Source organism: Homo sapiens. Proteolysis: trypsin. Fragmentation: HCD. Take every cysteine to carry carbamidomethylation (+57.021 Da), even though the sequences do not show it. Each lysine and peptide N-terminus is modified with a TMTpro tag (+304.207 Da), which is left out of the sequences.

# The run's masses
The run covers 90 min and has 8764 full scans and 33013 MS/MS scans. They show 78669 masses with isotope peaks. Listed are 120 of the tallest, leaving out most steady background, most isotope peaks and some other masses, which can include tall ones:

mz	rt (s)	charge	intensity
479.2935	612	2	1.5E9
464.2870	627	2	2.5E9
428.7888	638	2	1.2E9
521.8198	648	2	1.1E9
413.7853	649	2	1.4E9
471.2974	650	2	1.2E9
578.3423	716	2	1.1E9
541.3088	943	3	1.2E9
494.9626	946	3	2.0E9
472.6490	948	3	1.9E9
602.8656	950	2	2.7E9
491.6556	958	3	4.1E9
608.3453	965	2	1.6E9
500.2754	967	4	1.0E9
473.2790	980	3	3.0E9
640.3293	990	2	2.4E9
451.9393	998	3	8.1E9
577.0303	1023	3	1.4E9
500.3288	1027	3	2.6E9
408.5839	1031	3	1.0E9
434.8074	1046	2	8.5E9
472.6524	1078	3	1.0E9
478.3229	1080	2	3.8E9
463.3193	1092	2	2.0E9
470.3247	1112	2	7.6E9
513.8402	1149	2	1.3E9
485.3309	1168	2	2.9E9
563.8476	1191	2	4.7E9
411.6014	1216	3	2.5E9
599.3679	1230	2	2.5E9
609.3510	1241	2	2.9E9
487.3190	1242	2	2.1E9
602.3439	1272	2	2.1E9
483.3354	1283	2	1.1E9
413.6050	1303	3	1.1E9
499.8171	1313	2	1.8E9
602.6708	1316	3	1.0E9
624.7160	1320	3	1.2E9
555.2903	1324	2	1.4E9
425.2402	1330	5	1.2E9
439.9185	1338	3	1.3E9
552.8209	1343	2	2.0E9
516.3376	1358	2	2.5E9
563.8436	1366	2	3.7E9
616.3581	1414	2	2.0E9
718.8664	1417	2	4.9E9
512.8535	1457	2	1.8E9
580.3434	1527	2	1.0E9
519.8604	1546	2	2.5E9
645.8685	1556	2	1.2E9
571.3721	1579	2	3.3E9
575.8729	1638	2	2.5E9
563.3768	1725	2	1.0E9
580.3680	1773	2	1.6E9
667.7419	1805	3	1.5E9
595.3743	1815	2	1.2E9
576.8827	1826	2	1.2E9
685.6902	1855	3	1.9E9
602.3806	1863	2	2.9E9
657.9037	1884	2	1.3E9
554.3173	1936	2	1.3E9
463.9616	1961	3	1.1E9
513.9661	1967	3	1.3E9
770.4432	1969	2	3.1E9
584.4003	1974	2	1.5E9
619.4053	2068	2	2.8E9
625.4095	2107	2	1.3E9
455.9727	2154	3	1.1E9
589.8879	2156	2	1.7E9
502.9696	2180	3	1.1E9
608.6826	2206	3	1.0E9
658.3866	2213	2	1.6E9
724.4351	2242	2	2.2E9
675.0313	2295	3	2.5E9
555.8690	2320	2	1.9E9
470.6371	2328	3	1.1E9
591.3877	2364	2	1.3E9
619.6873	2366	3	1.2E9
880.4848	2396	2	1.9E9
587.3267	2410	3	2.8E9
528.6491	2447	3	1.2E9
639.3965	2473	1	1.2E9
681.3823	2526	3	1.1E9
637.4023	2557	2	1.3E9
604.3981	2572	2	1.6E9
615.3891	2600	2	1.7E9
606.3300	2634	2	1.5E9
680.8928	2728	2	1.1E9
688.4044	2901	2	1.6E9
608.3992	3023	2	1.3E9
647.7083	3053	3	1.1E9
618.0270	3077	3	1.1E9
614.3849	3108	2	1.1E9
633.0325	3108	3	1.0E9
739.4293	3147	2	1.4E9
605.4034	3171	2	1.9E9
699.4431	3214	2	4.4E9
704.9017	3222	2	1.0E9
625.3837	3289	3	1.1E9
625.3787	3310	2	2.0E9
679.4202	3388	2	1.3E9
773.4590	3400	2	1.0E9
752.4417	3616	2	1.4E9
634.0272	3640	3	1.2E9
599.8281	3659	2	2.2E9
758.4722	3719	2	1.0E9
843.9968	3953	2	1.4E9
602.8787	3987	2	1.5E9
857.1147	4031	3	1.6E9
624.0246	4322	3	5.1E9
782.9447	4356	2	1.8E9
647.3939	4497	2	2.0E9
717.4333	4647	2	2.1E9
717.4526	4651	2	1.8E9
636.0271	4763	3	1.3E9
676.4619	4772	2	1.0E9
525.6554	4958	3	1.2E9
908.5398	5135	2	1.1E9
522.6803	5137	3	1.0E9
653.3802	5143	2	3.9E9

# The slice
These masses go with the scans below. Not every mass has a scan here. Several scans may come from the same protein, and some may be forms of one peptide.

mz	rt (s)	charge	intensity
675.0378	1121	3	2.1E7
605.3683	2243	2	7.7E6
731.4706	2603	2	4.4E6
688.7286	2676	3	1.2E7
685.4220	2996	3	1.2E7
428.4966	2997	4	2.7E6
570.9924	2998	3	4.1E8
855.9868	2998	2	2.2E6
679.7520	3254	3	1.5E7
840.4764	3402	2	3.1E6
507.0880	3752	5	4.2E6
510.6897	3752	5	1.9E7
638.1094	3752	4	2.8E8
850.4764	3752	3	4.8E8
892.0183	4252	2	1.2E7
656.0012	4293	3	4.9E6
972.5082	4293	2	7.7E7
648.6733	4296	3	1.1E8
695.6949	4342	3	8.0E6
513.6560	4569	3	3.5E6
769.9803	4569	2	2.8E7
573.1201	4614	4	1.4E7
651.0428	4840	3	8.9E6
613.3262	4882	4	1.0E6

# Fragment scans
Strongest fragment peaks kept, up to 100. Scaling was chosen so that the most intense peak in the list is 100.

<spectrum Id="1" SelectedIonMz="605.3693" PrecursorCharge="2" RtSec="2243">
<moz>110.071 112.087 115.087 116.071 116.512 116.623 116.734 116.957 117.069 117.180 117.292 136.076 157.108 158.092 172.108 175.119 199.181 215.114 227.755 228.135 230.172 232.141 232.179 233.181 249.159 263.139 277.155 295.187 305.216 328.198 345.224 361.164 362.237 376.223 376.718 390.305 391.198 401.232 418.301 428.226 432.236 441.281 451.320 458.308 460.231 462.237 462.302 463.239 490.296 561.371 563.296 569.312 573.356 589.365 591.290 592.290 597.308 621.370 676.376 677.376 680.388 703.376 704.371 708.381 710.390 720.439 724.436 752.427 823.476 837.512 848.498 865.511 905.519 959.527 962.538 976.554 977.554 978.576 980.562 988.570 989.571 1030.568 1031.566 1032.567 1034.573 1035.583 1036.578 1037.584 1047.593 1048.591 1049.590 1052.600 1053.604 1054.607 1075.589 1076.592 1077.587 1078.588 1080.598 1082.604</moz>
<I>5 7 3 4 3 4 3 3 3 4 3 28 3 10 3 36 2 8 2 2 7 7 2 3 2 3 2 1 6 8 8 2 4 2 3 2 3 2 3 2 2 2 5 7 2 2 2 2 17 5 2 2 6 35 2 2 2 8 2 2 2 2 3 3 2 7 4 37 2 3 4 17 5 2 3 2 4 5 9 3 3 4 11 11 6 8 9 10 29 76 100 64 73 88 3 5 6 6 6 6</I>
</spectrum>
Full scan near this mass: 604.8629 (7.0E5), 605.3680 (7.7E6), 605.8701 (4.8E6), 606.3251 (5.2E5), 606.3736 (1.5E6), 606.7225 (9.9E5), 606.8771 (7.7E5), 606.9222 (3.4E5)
Shortlist: {"GQVYILGR": "99%"}
Assignments:
112.087  imm. R-NH3
136.076  imm. Y
157.108  y1-H2O
158.092  y1-NH3
175.119  y1
215.114  y2-NH3
232.141  y2
305.216  tag ion
328.198  y3-NH3
345.224  y3
362.237  b1
376.223  int(VYI)
391.198  int(QVY)
441.281  y4-NH3
458.308  y4
462.302  a2
490.296  b2
561.371  a3
589.365  b3
621.370  y5
720.439  y6
724.436  a4
752.427  b4
837.512  a5
848.498  y7
865.511  b5

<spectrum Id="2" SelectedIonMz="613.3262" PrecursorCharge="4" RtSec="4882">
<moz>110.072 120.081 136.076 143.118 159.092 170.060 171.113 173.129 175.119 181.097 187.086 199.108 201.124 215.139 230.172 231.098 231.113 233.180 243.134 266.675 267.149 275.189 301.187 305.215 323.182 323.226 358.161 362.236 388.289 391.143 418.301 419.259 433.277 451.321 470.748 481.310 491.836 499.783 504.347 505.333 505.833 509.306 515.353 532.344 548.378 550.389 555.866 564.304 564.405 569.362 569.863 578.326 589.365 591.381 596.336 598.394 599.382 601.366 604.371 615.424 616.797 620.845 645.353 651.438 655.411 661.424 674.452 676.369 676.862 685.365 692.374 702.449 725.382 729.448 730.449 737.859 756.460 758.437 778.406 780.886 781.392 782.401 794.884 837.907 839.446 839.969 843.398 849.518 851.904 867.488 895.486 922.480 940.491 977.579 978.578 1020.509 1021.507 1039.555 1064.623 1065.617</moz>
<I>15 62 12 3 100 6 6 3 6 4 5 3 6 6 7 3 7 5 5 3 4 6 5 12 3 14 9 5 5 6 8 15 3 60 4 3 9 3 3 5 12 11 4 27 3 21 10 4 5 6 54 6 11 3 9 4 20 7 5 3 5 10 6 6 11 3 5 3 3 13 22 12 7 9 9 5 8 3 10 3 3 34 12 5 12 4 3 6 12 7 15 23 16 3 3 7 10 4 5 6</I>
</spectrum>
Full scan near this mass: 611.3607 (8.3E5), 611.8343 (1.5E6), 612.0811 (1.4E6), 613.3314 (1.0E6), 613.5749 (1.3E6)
Shortlist: {"GFSEGLWEIENNPTVK + a sodium ion in place of a proton (+21.982 Da) (site open)": "90%"}
Assignments:
120.081  imm. F
159.092  imm. W
305.215  tag ion
362.236  b1
451.321  y1
481.310  a2
509.306  b2
550.389  y2
564.304  y7^2
578.326  b3-H2O
596.336  b3
620.845  y8^2
651.438  y3
685.365  y9^2
725.382  b4
778.406  y10^2
782.401  b5
867.488  a6
895.486  b6

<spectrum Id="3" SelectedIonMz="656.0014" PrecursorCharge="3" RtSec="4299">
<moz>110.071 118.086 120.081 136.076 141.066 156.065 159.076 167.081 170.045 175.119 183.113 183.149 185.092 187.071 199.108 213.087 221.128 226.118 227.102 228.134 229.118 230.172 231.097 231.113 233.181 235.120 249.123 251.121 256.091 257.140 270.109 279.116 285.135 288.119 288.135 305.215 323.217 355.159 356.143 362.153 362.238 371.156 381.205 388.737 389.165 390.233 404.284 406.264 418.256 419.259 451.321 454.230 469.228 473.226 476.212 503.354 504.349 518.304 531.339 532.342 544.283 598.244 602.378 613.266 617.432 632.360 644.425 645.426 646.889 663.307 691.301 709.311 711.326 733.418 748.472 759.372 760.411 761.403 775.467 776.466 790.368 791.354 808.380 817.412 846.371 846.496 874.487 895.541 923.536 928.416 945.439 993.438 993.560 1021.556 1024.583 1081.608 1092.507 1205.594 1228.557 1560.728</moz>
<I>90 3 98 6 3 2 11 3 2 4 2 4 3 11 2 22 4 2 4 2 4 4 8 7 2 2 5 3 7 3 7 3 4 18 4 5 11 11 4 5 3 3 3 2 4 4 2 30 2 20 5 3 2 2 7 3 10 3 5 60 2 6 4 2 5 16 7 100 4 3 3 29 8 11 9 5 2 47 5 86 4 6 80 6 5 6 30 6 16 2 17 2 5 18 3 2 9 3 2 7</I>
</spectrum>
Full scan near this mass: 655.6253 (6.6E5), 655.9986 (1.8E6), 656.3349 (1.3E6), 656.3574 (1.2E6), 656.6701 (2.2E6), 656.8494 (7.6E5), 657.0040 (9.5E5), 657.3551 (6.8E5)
Shortlist: {"TPEELFHPLGADSQV with a sodium ion in place of a proton (+21.982 Da) (unlocalised)": "90%"}
Assignments:
110.071  imm. H
118.086  y1
120.081  imm. F
199.108  int(PE-CO)
227.102  int(PE)
228.134  y2-H2O
229.118  y2-NH3
235.120  int(HP)
257.140  int(FH-CO)
285.135  int(FH)
305.215  tag ion
356.143  int(PEE)
406.264  b1
469.228  int(PEEL)
473.226  y9^2
476.212  int(PLGAD[Cation:Na])
598.244  y6
632.360  b3
711.326  y7
761.403  b4
790.368  y8-H2O
791.354  y8-NH3
808.380  y8
817.412  b12^2
874.487  b5
928.416  y9-NH3
945.439  y9
993.560  a6
1021.556  b6
1092.507  y10
1205.594  y11
1560.728  y14

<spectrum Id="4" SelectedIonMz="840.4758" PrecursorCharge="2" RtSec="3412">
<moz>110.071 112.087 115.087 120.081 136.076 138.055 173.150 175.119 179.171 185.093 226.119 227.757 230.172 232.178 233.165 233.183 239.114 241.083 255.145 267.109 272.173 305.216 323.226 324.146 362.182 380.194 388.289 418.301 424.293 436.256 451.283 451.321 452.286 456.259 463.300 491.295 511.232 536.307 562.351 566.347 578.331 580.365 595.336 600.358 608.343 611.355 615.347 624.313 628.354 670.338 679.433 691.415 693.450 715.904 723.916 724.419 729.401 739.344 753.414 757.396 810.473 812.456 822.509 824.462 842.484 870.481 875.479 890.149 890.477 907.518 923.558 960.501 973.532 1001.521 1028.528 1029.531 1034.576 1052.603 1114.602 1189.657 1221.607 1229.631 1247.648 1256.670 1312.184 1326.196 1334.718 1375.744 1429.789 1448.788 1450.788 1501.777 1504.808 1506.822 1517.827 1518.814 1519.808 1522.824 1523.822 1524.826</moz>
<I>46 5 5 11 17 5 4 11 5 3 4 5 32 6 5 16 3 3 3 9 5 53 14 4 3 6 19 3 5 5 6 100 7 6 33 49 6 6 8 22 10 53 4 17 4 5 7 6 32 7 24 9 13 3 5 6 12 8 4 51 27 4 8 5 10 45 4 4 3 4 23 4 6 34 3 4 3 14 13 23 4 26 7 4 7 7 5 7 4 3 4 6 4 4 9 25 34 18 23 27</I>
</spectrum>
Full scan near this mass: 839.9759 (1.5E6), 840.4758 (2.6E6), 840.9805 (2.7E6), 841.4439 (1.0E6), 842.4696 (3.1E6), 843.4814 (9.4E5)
Shortlist: {"WHELMLDK": "99%"}
Assignments:
110.071  imm. H
239.114  int(HE-CO)
267.109  int(HE)
305.216  tag ion
362.182  int(HEL-H2O)
380.194  int(HEL)
451.321  y1
463.300  a1
491.295  b1
511.232  int(HELM)
566.347  y2
595.336  y7^2
600.358  a2
628.354  b2
679.433  y3
729.401  a3
757.396  b3
810.473  y4
842.484  a4
870.481  b4
923.558  y5
973.532  a5
1001.521  b5
1052.603  y6
1114.602  b6
1189.657  y7
1229.631  b7

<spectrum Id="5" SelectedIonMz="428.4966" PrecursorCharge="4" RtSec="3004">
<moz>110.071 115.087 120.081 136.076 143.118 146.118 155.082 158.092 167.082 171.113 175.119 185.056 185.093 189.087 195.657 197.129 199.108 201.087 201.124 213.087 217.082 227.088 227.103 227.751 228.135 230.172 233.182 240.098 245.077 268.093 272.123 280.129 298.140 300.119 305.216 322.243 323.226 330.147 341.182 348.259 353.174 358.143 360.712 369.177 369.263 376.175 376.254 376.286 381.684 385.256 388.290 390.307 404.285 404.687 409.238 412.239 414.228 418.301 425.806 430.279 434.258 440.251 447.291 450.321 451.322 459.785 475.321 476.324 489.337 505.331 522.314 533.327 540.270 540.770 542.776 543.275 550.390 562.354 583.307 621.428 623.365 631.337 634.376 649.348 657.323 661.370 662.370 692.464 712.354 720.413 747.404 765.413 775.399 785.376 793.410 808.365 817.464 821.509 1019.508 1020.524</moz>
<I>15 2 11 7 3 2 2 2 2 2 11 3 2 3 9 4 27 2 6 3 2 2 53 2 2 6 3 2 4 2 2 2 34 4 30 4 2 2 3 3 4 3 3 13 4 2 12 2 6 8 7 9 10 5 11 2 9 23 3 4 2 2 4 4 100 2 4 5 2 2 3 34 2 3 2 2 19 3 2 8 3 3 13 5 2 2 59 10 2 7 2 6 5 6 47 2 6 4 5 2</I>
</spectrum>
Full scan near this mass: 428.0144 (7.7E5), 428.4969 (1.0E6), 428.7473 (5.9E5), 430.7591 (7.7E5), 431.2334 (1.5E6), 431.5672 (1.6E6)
Shortlist: {"IDEMPEAAVK": "99%"}
Assignments:
143.118  int(AV-CO)
171.113  int(AV)
199.108  int(PE-CO)
201.087  int(EA)
217.082  int(DE-CO)
227.103  int(PE)
245.077  int(DE)
272.123  int(EAA)
280.129  int(PEA-H2O)
298.140  int(PEA)
305.216  tag ion
358.143  int(EMP)
369.177  int(PEAA)
390.307  a1
418.301  b1
451.322  y1
459.785  y6^2
505.331  a2
533.327  b2
550.390  y2
621.428  y3
634.376  a3
662.370  b3
692.464  y4
765.413  a4
775.399  b4-H2O
793.410  b4
821.509  y5
1019.508  b6

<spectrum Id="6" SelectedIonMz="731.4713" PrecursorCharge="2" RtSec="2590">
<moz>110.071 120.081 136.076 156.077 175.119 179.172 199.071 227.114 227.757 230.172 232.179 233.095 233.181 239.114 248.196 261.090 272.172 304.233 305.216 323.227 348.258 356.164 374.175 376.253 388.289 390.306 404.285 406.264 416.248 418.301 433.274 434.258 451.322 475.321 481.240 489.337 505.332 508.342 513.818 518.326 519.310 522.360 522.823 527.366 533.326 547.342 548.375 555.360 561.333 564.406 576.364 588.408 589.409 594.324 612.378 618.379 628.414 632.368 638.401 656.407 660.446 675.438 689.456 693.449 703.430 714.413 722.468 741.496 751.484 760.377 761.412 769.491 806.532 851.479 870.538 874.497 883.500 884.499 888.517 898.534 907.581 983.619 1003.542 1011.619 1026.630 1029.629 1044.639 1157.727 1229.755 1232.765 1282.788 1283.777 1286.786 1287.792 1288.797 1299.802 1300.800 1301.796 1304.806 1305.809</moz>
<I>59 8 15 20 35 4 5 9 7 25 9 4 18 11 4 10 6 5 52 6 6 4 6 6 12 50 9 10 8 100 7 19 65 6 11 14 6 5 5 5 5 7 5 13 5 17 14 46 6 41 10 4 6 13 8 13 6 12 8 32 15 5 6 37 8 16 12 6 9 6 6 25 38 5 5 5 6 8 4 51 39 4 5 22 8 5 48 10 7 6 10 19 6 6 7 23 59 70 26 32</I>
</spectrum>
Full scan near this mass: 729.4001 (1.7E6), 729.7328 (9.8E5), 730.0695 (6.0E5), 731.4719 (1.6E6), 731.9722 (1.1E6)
Shortlist: {"IHTLELK": "98%"}
Assignments:
110.071  imm. H
239.114  int(HT)
305.216  tag ion
390.306  a1
418.301  b1
451.322  y1
481.240  int(HTLE)
513.818  y6-H2O^2
522.823  y6^2
527.366  a2
555.360  b2
564.406  y2
628.414  a3
638.401  b3-H2O
656.407  b3
675.438  y3-H2O
693.449  y3
722.468  p-H2O^2
741.496  a4
751.484  b4-H2O
769.491  b4
806.532  y4
870.538  a5
898.534  b5
907.581  y5
983.619  a6
1011.619  b6
1026.630  y6-H2O
1044.639  y6

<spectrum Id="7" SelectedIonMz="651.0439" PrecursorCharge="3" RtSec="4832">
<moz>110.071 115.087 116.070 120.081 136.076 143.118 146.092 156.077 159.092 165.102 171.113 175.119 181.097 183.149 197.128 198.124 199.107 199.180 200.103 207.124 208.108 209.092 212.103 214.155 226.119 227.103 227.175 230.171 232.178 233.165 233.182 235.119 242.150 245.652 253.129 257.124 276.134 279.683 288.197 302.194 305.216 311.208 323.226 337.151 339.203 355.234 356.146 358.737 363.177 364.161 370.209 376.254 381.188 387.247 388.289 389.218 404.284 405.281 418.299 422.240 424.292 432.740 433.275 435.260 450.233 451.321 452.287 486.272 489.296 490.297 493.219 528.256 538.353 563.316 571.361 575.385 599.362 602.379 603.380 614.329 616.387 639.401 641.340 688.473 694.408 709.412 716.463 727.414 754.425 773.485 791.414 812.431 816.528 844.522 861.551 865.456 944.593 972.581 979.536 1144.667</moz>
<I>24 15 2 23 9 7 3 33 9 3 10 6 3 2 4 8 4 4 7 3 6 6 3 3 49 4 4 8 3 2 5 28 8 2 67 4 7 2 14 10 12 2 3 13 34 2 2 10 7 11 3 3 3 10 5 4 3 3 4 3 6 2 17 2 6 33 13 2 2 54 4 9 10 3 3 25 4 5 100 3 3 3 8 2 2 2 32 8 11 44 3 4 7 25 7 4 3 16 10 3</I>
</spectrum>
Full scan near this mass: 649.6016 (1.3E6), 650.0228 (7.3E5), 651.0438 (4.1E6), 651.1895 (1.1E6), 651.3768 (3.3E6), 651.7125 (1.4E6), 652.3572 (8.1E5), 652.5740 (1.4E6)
Shortlist: {"QGILGAQPQLIFQPH": "99%"}
Assignments:
110.071  imm. H
120.081  imm. F
143.118  int(GI-CO)
156.077  y1
171.113  int(GI)
198.124  int(QP-CO)
199.180  int(IL-CO)
200.103  int(AQ)
214.155  int(QL-CO)
226.119  int(QP)
227.175  int(IL)
235.119  y2-H2O
242.150  int(QL)
253.129  y2
257.124  int(GAQ)
276.134  int(FQ)
305.216  tag ion
339.203  int(PQL)
355.234  int(QLI)
363.177  y3-H2O
364.161  y3-NH3
370.209  int(LGAQ)
381.188  y3
389.218  int(IFQ)
405.281  a1
433.275  b1
452.287  int(PQLI)
486.272  int(IFQP)
490.297  b2
528.256  y4
575.385  a3
603.380  b3
641.340  y5
688.473  a4
716.463  b4
727.414  int(PQLIFQ)
754.425  y6
773.485  b5
816.528  a6
844.522  b6
865.456  y7-NH3
972.581  b7
979.536  y8

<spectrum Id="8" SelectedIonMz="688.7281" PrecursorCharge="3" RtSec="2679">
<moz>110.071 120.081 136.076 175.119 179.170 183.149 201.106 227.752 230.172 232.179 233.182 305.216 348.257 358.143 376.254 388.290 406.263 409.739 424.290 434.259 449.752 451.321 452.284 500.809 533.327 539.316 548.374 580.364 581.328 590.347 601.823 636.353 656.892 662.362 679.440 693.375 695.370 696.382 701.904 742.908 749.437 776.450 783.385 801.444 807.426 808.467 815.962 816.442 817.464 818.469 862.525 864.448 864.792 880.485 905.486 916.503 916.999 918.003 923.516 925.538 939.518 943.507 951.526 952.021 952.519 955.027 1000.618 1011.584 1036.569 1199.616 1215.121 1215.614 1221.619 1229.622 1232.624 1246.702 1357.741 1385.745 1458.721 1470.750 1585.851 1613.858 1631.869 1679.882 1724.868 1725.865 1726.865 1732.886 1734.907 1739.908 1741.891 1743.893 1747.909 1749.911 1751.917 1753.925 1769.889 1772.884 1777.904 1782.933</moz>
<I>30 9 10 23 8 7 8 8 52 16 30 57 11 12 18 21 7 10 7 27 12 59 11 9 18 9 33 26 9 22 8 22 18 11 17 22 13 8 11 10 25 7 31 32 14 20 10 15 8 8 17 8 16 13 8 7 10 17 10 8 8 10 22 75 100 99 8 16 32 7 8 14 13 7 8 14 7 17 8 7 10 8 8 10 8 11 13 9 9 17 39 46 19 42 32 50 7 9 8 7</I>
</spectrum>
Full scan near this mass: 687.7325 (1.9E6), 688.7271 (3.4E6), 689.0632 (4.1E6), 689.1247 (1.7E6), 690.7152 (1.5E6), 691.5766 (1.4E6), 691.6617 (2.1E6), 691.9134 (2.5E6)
Shortlist: {"EVERPLPMEVEK": "99%"}
Assignments:
305.216  tag ion
358.143  int(PME)
406.263  a1
409.739  b4^2
434.259  b1
449.752  b5-NH3^2
451.321  y1
533.327  b2
580.364  y2
662.362  b3
679.440  y3
693.375  b9^2
701.904  y9^2
742.908  b10^2
801.444  b4-NH3
807.426  b11^2
808.467  y4
815.962  y11^2
818.469  b4
939.518  y5
1011.584  b6-NH3
1036.569  y6
1246.702  y8
1357.741  a9
1385.745  b9
1585.851  a11
1613.858  b11

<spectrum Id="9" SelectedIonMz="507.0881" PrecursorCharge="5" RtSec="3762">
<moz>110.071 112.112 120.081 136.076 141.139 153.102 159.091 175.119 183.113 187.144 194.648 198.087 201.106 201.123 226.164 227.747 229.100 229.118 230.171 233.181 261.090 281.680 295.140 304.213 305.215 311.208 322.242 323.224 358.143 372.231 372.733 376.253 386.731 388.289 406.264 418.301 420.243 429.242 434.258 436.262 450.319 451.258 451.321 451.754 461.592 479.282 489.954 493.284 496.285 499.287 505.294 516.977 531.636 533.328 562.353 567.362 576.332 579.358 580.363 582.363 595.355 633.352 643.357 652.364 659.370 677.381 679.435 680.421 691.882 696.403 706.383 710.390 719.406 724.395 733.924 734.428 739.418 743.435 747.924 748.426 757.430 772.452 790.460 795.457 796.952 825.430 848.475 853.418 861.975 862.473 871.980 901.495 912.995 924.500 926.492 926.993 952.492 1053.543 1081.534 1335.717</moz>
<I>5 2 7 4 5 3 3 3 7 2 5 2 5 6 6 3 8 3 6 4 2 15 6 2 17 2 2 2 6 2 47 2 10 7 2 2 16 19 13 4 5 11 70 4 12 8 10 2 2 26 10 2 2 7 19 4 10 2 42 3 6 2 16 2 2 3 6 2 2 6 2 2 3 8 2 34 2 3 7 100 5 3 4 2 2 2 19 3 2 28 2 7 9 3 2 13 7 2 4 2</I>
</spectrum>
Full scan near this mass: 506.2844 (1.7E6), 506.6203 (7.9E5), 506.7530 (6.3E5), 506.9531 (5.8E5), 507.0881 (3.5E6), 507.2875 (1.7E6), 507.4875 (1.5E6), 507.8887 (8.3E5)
Shortlist: none found

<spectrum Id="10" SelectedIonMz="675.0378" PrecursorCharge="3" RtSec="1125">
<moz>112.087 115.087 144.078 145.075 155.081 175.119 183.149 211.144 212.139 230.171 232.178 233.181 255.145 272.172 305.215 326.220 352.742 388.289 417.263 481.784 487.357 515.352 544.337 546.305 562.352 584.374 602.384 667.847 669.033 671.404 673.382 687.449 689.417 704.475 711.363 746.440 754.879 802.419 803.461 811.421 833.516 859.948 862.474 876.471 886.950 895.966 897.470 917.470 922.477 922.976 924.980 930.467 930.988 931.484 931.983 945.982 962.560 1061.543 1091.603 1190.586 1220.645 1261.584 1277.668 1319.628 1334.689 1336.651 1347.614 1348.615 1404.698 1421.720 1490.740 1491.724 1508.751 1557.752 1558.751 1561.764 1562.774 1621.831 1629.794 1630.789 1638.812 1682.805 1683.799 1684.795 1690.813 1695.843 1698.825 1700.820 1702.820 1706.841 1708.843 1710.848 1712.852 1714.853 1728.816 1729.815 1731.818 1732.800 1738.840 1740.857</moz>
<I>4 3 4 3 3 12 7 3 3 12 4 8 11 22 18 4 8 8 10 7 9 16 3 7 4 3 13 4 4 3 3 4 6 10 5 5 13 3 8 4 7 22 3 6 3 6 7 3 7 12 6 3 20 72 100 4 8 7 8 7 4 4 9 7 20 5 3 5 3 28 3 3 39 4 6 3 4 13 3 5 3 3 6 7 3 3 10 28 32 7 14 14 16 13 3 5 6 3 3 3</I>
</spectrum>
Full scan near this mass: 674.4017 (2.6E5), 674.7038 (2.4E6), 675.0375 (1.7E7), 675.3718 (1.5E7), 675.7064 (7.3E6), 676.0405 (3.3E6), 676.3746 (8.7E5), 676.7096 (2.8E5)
Shortlist: {"PLSSGGEEEEKPR": "99%"}
Assignments:
112.087  imm. R-NH3
175.119  y1
255.145  y2-NH3
272.172  y2
305.215  tag ion
352.742  y3^2
417.263  y4^2
481.784  y5^2
487.357  a2
515.352  b2
546.305  y6^2
584.374  b3-H2O
602.384  b3
667.847  y9^2
669.033  p-H2O^3
671.404  b4-H2O
687.449  y3-NH3
689.417  b4
704.475  y3
711.363  y10^2
746.440  b5
754.879  y11^2
802.419  y12-H2O^2
803.461  b6
811.421  y12^2
833.516  y4
876.471  b11^2
962.560  y5
1061.543  b8
1091.603  y6
1190.586  b9
1220.645  y7
1277.668  y8
1319.628  b10
1334.689  y9
1404.698  y10-NH3
1421.720  y10
1490.740  y11-H2O
1491.724  y11-NH3
1508.751  y11
1621.831  y12

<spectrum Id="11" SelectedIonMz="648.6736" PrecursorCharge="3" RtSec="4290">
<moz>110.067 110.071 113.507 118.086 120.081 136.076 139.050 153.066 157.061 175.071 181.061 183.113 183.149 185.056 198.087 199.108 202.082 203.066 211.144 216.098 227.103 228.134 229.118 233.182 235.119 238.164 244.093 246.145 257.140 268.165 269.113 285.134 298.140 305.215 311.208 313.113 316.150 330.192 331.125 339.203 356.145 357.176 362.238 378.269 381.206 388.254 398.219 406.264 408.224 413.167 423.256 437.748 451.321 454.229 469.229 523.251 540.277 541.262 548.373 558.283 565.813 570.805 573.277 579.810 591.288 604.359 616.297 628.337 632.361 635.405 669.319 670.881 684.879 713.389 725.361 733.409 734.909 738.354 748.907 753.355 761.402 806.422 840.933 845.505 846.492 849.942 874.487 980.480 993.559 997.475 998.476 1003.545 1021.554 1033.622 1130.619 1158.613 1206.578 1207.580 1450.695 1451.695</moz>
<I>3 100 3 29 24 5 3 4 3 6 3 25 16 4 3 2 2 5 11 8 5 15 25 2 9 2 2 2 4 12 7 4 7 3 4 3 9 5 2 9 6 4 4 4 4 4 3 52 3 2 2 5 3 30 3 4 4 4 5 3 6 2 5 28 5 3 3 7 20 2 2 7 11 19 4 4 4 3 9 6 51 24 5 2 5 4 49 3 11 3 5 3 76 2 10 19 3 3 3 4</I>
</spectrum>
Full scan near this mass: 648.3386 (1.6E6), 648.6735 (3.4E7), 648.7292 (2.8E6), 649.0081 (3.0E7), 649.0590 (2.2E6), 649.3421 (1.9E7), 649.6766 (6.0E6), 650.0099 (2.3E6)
Compared with scan 3, this peptide measures about 21.98 Da lighter. The peaks in common include that scan's b1, b3, b4, b5, b6 and y1. Moved by the same mass, divided by the ion's charge: that scan's b12^2 to 806.422.
Shortlist: {"TPEELFHPLGADSQV": "99%"}
Assignments:
110.071  imm. H
118.086  y1
120.081  imm. F
175.071  int(DS-CO)
183.149  int(PL-CO)
185.056  int(DS-H2O)
198.087  int(SQ-H2O)
199.108  int(PE-CO)
203.066  int(DS)
211.144  int(PL)
216.098  int(SQ)
227.103  int(PE)
228.134  y2-H2O
229.118  y2-NH3
235.119  int(HP)
244.093  int(GAD)
246.145  y2
257.140  int(FH-CO)
268.165  int(PLG)
285.134  int(FH)
305.215  tag ion
313.113  int(DSQ-H2O)
316.150  y3-NH3
331.125  int(DSQ)
339.203  int(PLGA)
356.145  int(PEE)
357.176  int(LGAD)
378.269  a1
398.219  int(LFH)
406.264  b1
454.229  int(PLGAD)
469.229  int(PEEL)
541.262  int(PLGADS)
570.805  b7-H2O^2
579.810  b7^2
604.359  a3
616.297  int(PEELF)
628.337  b8^2
632.361  b3
684.879  b9^2
713.389  b10^2
733.409  a4
748.907  b11^2
753.355  int(PEELFH)
761.402  b4
806.422  b12^2
840.933  b13-H2O^2
846.492  a5
849.942  b13^2
874.487  b5
993.559  a6
1003.545  b6-H2O
1021.554  b6
1130.619  a7
1158.613  b7

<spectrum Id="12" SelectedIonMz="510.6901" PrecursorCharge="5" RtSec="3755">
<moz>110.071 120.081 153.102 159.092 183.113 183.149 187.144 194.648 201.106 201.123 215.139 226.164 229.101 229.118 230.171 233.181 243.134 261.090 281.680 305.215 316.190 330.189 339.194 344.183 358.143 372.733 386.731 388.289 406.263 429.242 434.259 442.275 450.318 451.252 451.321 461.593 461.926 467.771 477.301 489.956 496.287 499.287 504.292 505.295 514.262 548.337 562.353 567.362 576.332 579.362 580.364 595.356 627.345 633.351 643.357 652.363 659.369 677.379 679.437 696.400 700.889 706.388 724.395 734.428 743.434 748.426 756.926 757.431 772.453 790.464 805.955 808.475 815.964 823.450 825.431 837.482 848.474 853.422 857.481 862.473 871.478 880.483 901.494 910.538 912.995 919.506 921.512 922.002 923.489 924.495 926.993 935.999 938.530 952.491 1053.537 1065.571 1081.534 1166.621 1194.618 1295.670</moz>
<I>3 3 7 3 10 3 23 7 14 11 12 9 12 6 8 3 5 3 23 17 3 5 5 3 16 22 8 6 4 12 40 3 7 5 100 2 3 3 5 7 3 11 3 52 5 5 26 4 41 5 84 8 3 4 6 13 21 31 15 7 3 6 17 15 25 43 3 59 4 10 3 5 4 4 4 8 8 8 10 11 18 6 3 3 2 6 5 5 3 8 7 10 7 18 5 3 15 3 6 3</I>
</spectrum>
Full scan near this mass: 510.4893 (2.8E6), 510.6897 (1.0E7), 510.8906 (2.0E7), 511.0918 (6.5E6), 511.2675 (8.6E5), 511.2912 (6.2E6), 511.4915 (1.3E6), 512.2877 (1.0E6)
Relative to scan 8, this peptide measures about 485.25 Da heavier. Shared peaks include that scan's b1, y1, y2, y3, y4 and y11^2. Moved by the same mass, divided by the ion's charge: that scan's b4^2 to 652.363 (b9^2 here), b9^2 to 935.999 (b14^2 here).
Shortlist: {"EAATLEVERPLPMEVEK": "99%"}
Assignments:
187.144  int(TL-CO)
201.106  int(PM-CO)
201.123  int(EV-CO)
215.139  int(TL)
226.164  y1^2
229.101  int(PM)
229.118  int(EV)
243.134  int(LE)
261.090  int(ME)
281.680  y2-H2O^2
305.215  tag ion
344.183  int(TLE)
358.143  int(PME)
406.263  a1
434.259  b1
451.321  y1
477.301  a2
496.287  int(ERPL)
505.295  b2
514.262  int(EVER)
548.337  a3
562.353  y2-H2O
576.332  b3
580.364  y2
643.357  b9-H2O^2
652.363  b9^2
659.369  b4-H2O
677.379  b4
679.437  y3
700.889  b10^2
748.426  b11-H2O^2
757.431  b11^2
772.453  b5-H2O
790.464  b5
805.955  b12^2
808.475  y4
815.964  y11^2
862.473  b13-H2O^2
871.478  b13^2
880.483  y12^2
901.494  b6-H2O
919.506  b6
921.512  y5-H2O
926.993  b14-H2O^2
935.999  b14^2

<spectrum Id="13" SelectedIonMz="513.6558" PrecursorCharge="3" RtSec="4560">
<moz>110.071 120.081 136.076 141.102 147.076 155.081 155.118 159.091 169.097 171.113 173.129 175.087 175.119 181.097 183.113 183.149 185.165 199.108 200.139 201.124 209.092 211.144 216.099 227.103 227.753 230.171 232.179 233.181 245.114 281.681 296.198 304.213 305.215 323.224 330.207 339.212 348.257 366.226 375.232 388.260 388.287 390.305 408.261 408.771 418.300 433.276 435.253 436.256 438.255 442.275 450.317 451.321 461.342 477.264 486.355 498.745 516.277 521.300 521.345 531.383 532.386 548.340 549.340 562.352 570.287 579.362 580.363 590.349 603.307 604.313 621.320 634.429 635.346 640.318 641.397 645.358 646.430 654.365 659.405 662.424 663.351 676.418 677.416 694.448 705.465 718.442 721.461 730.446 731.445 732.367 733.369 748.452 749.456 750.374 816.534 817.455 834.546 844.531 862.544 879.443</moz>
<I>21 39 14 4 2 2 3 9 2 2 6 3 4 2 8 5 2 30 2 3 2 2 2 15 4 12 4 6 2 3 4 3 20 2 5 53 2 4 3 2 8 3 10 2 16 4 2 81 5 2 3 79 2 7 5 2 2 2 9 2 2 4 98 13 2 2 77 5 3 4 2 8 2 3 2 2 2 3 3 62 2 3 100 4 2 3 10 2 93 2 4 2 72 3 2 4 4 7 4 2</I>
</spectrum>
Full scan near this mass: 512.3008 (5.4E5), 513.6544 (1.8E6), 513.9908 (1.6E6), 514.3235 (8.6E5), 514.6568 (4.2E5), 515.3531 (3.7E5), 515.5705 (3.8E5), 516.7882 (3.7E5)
Shortlist: {"MLLSLPEK": "99%"}
Assignments:
173.129  int(LS-CO)
183.113  int(LS-H2O)
183.149  int(LP-CO)
199.108  int(PE-CO)
201.124  int(LS)
209.092  int(PE-H2O)
211.144  int(LP)
227.103  int(PE)
281.681  y2-H2O^2
305.215  tag ion
330.207  y3-H2O^2
339.212  y3^2
408.261  a1
436.256  b1
451.321  y1
521.345  a2
549.340  b2
562.352  y2-H2O
580.363  y2
634.429  a3
659.405  y3-H2O
662.424  b3
677.416  y3
721.461  a4
731.445  b4-H2O
749.456  b4
834.546  a5
844.531  b5-H2O
862.544  b5

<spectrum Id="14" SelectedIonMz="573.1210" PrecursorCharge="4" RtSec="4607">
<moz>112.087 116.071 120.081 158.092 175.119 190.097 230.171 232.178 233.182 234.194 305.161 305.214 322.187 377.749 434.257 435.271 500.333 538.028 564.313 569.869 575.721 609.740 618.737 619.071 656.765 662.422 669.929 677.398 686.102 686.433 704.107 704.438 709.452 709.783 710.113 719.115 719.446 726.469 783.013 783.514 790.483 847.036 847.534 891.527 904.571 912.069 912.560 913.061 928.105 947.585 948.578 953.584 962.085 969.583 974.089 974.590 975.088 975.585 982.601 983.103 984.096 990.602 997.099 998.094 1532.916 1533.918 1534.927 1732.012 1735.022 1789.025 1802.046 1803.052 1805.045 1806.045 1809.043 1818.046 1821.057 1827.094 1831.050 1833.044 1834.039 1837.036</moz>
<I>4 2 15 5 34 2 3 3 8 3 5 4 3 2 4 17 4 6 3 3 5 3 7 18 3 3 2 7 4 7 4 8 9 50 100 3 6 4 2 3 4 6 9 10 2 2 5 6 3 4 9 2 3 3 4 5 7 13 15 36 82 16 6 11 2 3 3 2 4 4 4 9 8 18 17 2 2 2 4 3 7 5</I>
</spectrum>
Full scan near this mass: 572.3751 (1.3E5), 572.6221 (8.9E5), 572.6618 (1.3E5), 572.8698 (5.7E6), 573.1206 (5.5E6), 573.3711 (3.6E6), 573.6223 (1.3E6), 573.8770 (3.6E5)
Shortlist: {"EKKVTILELFR with an M+1 precursor": "99%"}
Assignments:
112.087  imm. R-NH3
120.081  imm. F
158.092  y1-NH3
175.119  y1
305.161  y2-NH3
305.214  tag ion
322.187  y2
434.257  b1
435.271  y3
500.333  b5^3
538.028  b6^3
564.313  y4
575.721  b7^3
618.737  b8^3
619.071  y10^3
677.398  y5
790.483  y6
891.527  y7
928.105  y10^2
990.602  y8

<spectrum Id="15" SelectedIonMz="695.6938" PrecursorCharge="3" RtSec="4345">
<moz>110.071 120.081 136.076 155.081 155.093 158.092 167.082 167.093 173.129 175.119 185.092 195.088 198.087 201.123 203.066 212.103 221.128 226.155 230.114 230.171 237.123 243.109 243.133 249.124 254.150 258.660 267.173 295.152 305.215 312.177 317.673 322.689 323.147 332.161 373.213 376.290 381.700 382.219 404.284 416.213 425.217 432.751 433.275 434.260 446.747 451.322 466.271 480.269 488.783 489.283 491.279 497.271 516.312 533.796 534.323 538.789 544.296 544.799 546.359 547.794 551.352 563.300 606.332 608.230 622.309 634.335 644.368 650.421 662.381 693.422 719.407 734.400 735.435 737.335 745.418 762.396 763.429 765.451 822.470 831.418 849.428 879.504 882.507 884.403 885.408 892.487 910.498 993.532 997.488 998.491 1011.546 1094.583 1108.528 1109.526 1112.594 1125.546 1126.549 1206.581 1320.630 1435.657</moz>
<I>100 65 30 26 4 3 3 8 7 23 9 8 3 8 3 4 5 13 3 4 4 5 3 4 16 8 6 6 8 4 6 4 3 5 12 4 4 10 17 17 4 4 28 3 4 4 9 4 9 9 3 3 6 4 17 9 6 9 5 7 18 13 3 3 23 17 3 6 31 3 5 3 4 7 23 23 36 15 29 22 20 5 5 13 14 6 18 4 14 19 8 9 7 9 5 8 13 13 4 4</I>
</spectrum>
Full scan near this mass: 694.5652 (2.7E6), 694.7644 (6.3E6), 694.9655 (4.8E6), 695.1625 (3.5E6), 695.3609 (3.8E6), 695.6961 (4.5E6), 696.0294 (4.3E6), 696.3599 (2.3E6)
Shortlist: {"VFVDGHQLFDFYHR with an M+1 precursor": "90%"}
Assignments:
110.071  imm. H
120.081  imm. F
136.076  imm. Y
158.092  y1-NH3
175.119  y1
295.152  y2-NH3
305.215  tag ion
312.177  y2
323.147  int(GHQ)
376.290  a1
404.284  b1
480.269  b6^2
544.296  b7^2
544.799  b7^2 isotope
551.352  b2
622.309  y4
650.421  b3
737.335  y5
765.451  b4
822.470  b5
884.403  y6
885.408  y6 isotope
997.488  y7
998.491  y7 isotope
1108.528  y8-NH3
1109.526  y8-NH3 isotope
1125.546  y8
1126.549  y8 isotope

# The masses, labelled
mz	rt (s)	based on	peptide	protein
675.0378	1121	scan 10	PLSSGGEEEEKPR	CCAR2
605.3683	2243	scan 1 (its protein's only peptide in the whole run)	GQVYILGR	ASS1 (rests on one peptide)
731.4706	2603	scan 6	IHTLELK	CCAR2
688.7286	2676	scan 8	EVERPLPMEVEK	HDGF
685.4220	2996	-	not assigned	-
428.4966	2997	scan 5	IDEMPEAAVK	HDGF
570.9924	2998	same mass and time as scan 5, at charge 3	IDEMPEAAVK	HDGF
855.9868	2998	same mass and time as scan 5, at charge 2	IDEMPEAAVK	HDGF
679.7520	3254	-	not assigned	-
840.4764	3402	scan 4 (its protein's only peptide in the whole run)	WHELMLDK	ASAH1 (rests on one peptide)
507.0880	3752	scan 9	not assigned	-
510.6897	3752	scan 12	EAATLEVERPLPMEVEK	HDGF
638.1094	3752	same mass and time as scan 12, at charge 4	EAATLEVERPLPMEVEK	HDGF
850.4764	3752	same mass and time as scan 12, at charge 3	EAATLEVERPLPMEVEK	HDGF
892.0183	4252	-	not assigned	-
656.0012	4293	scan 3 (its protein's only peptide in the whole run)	TPEELFHPLGADSQV with a sodium ion in place of a proton (+21.982 Da); the site is not settled	SLC2A1 (rests on one peptide)
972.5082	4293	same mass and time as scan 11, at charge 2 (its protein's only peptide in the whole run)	TPEELFHPLGADSQV	SLC2A1 (rests on one peptide)
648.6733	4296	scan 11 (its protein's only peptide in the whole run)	TPEELFHPLGADSQV	SLC2A1 (rests on one peptide)
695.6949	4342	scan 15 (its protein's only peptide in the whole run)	VFVDGHQLFDFYHR with an M+1 precursor	LGALSL (rests on one peptide)
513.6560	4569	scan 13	MLLSLPEK	CCAR2
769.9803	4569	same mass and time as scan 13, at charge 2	MLLSLPEK	CCAR2
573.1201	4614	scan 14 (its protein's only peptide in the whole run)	EKKVTILELFR with an M+1 precursor	SLC2A1 (rests on one peptide)
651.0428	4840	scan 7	QGILGAQPQLIFQPH	CCAR2
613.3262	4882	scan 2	GFSEGLWEIENNPTVK with a sodium ion in place of a proton (+21.982 Da); the site is not settled	HDGF

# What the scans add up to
- Scans 2, 5, 8 and 12: 4 peptides of Hepatoma-derived growth factor (HDGF, P51858). These scans cover residues 30-39, 81-96 and 181-197 of its 240 residues.
- Scans 3, 11 and 14: 2 peptides of Solute carrier family 2, facilitated glucose transporter member 1 (SLC2A1, P11166). These scans cover residues 254-264 and 478-492 of its 492 residues.
- Scans 6, 7, 10 and 13: 4 peptides of Cell cycle and apoptosis regulator protein 2 (CCAR2, Q8N163). These scans cover residues 139-153, 559-566, 624-636 and 833-839 of its 923 residues.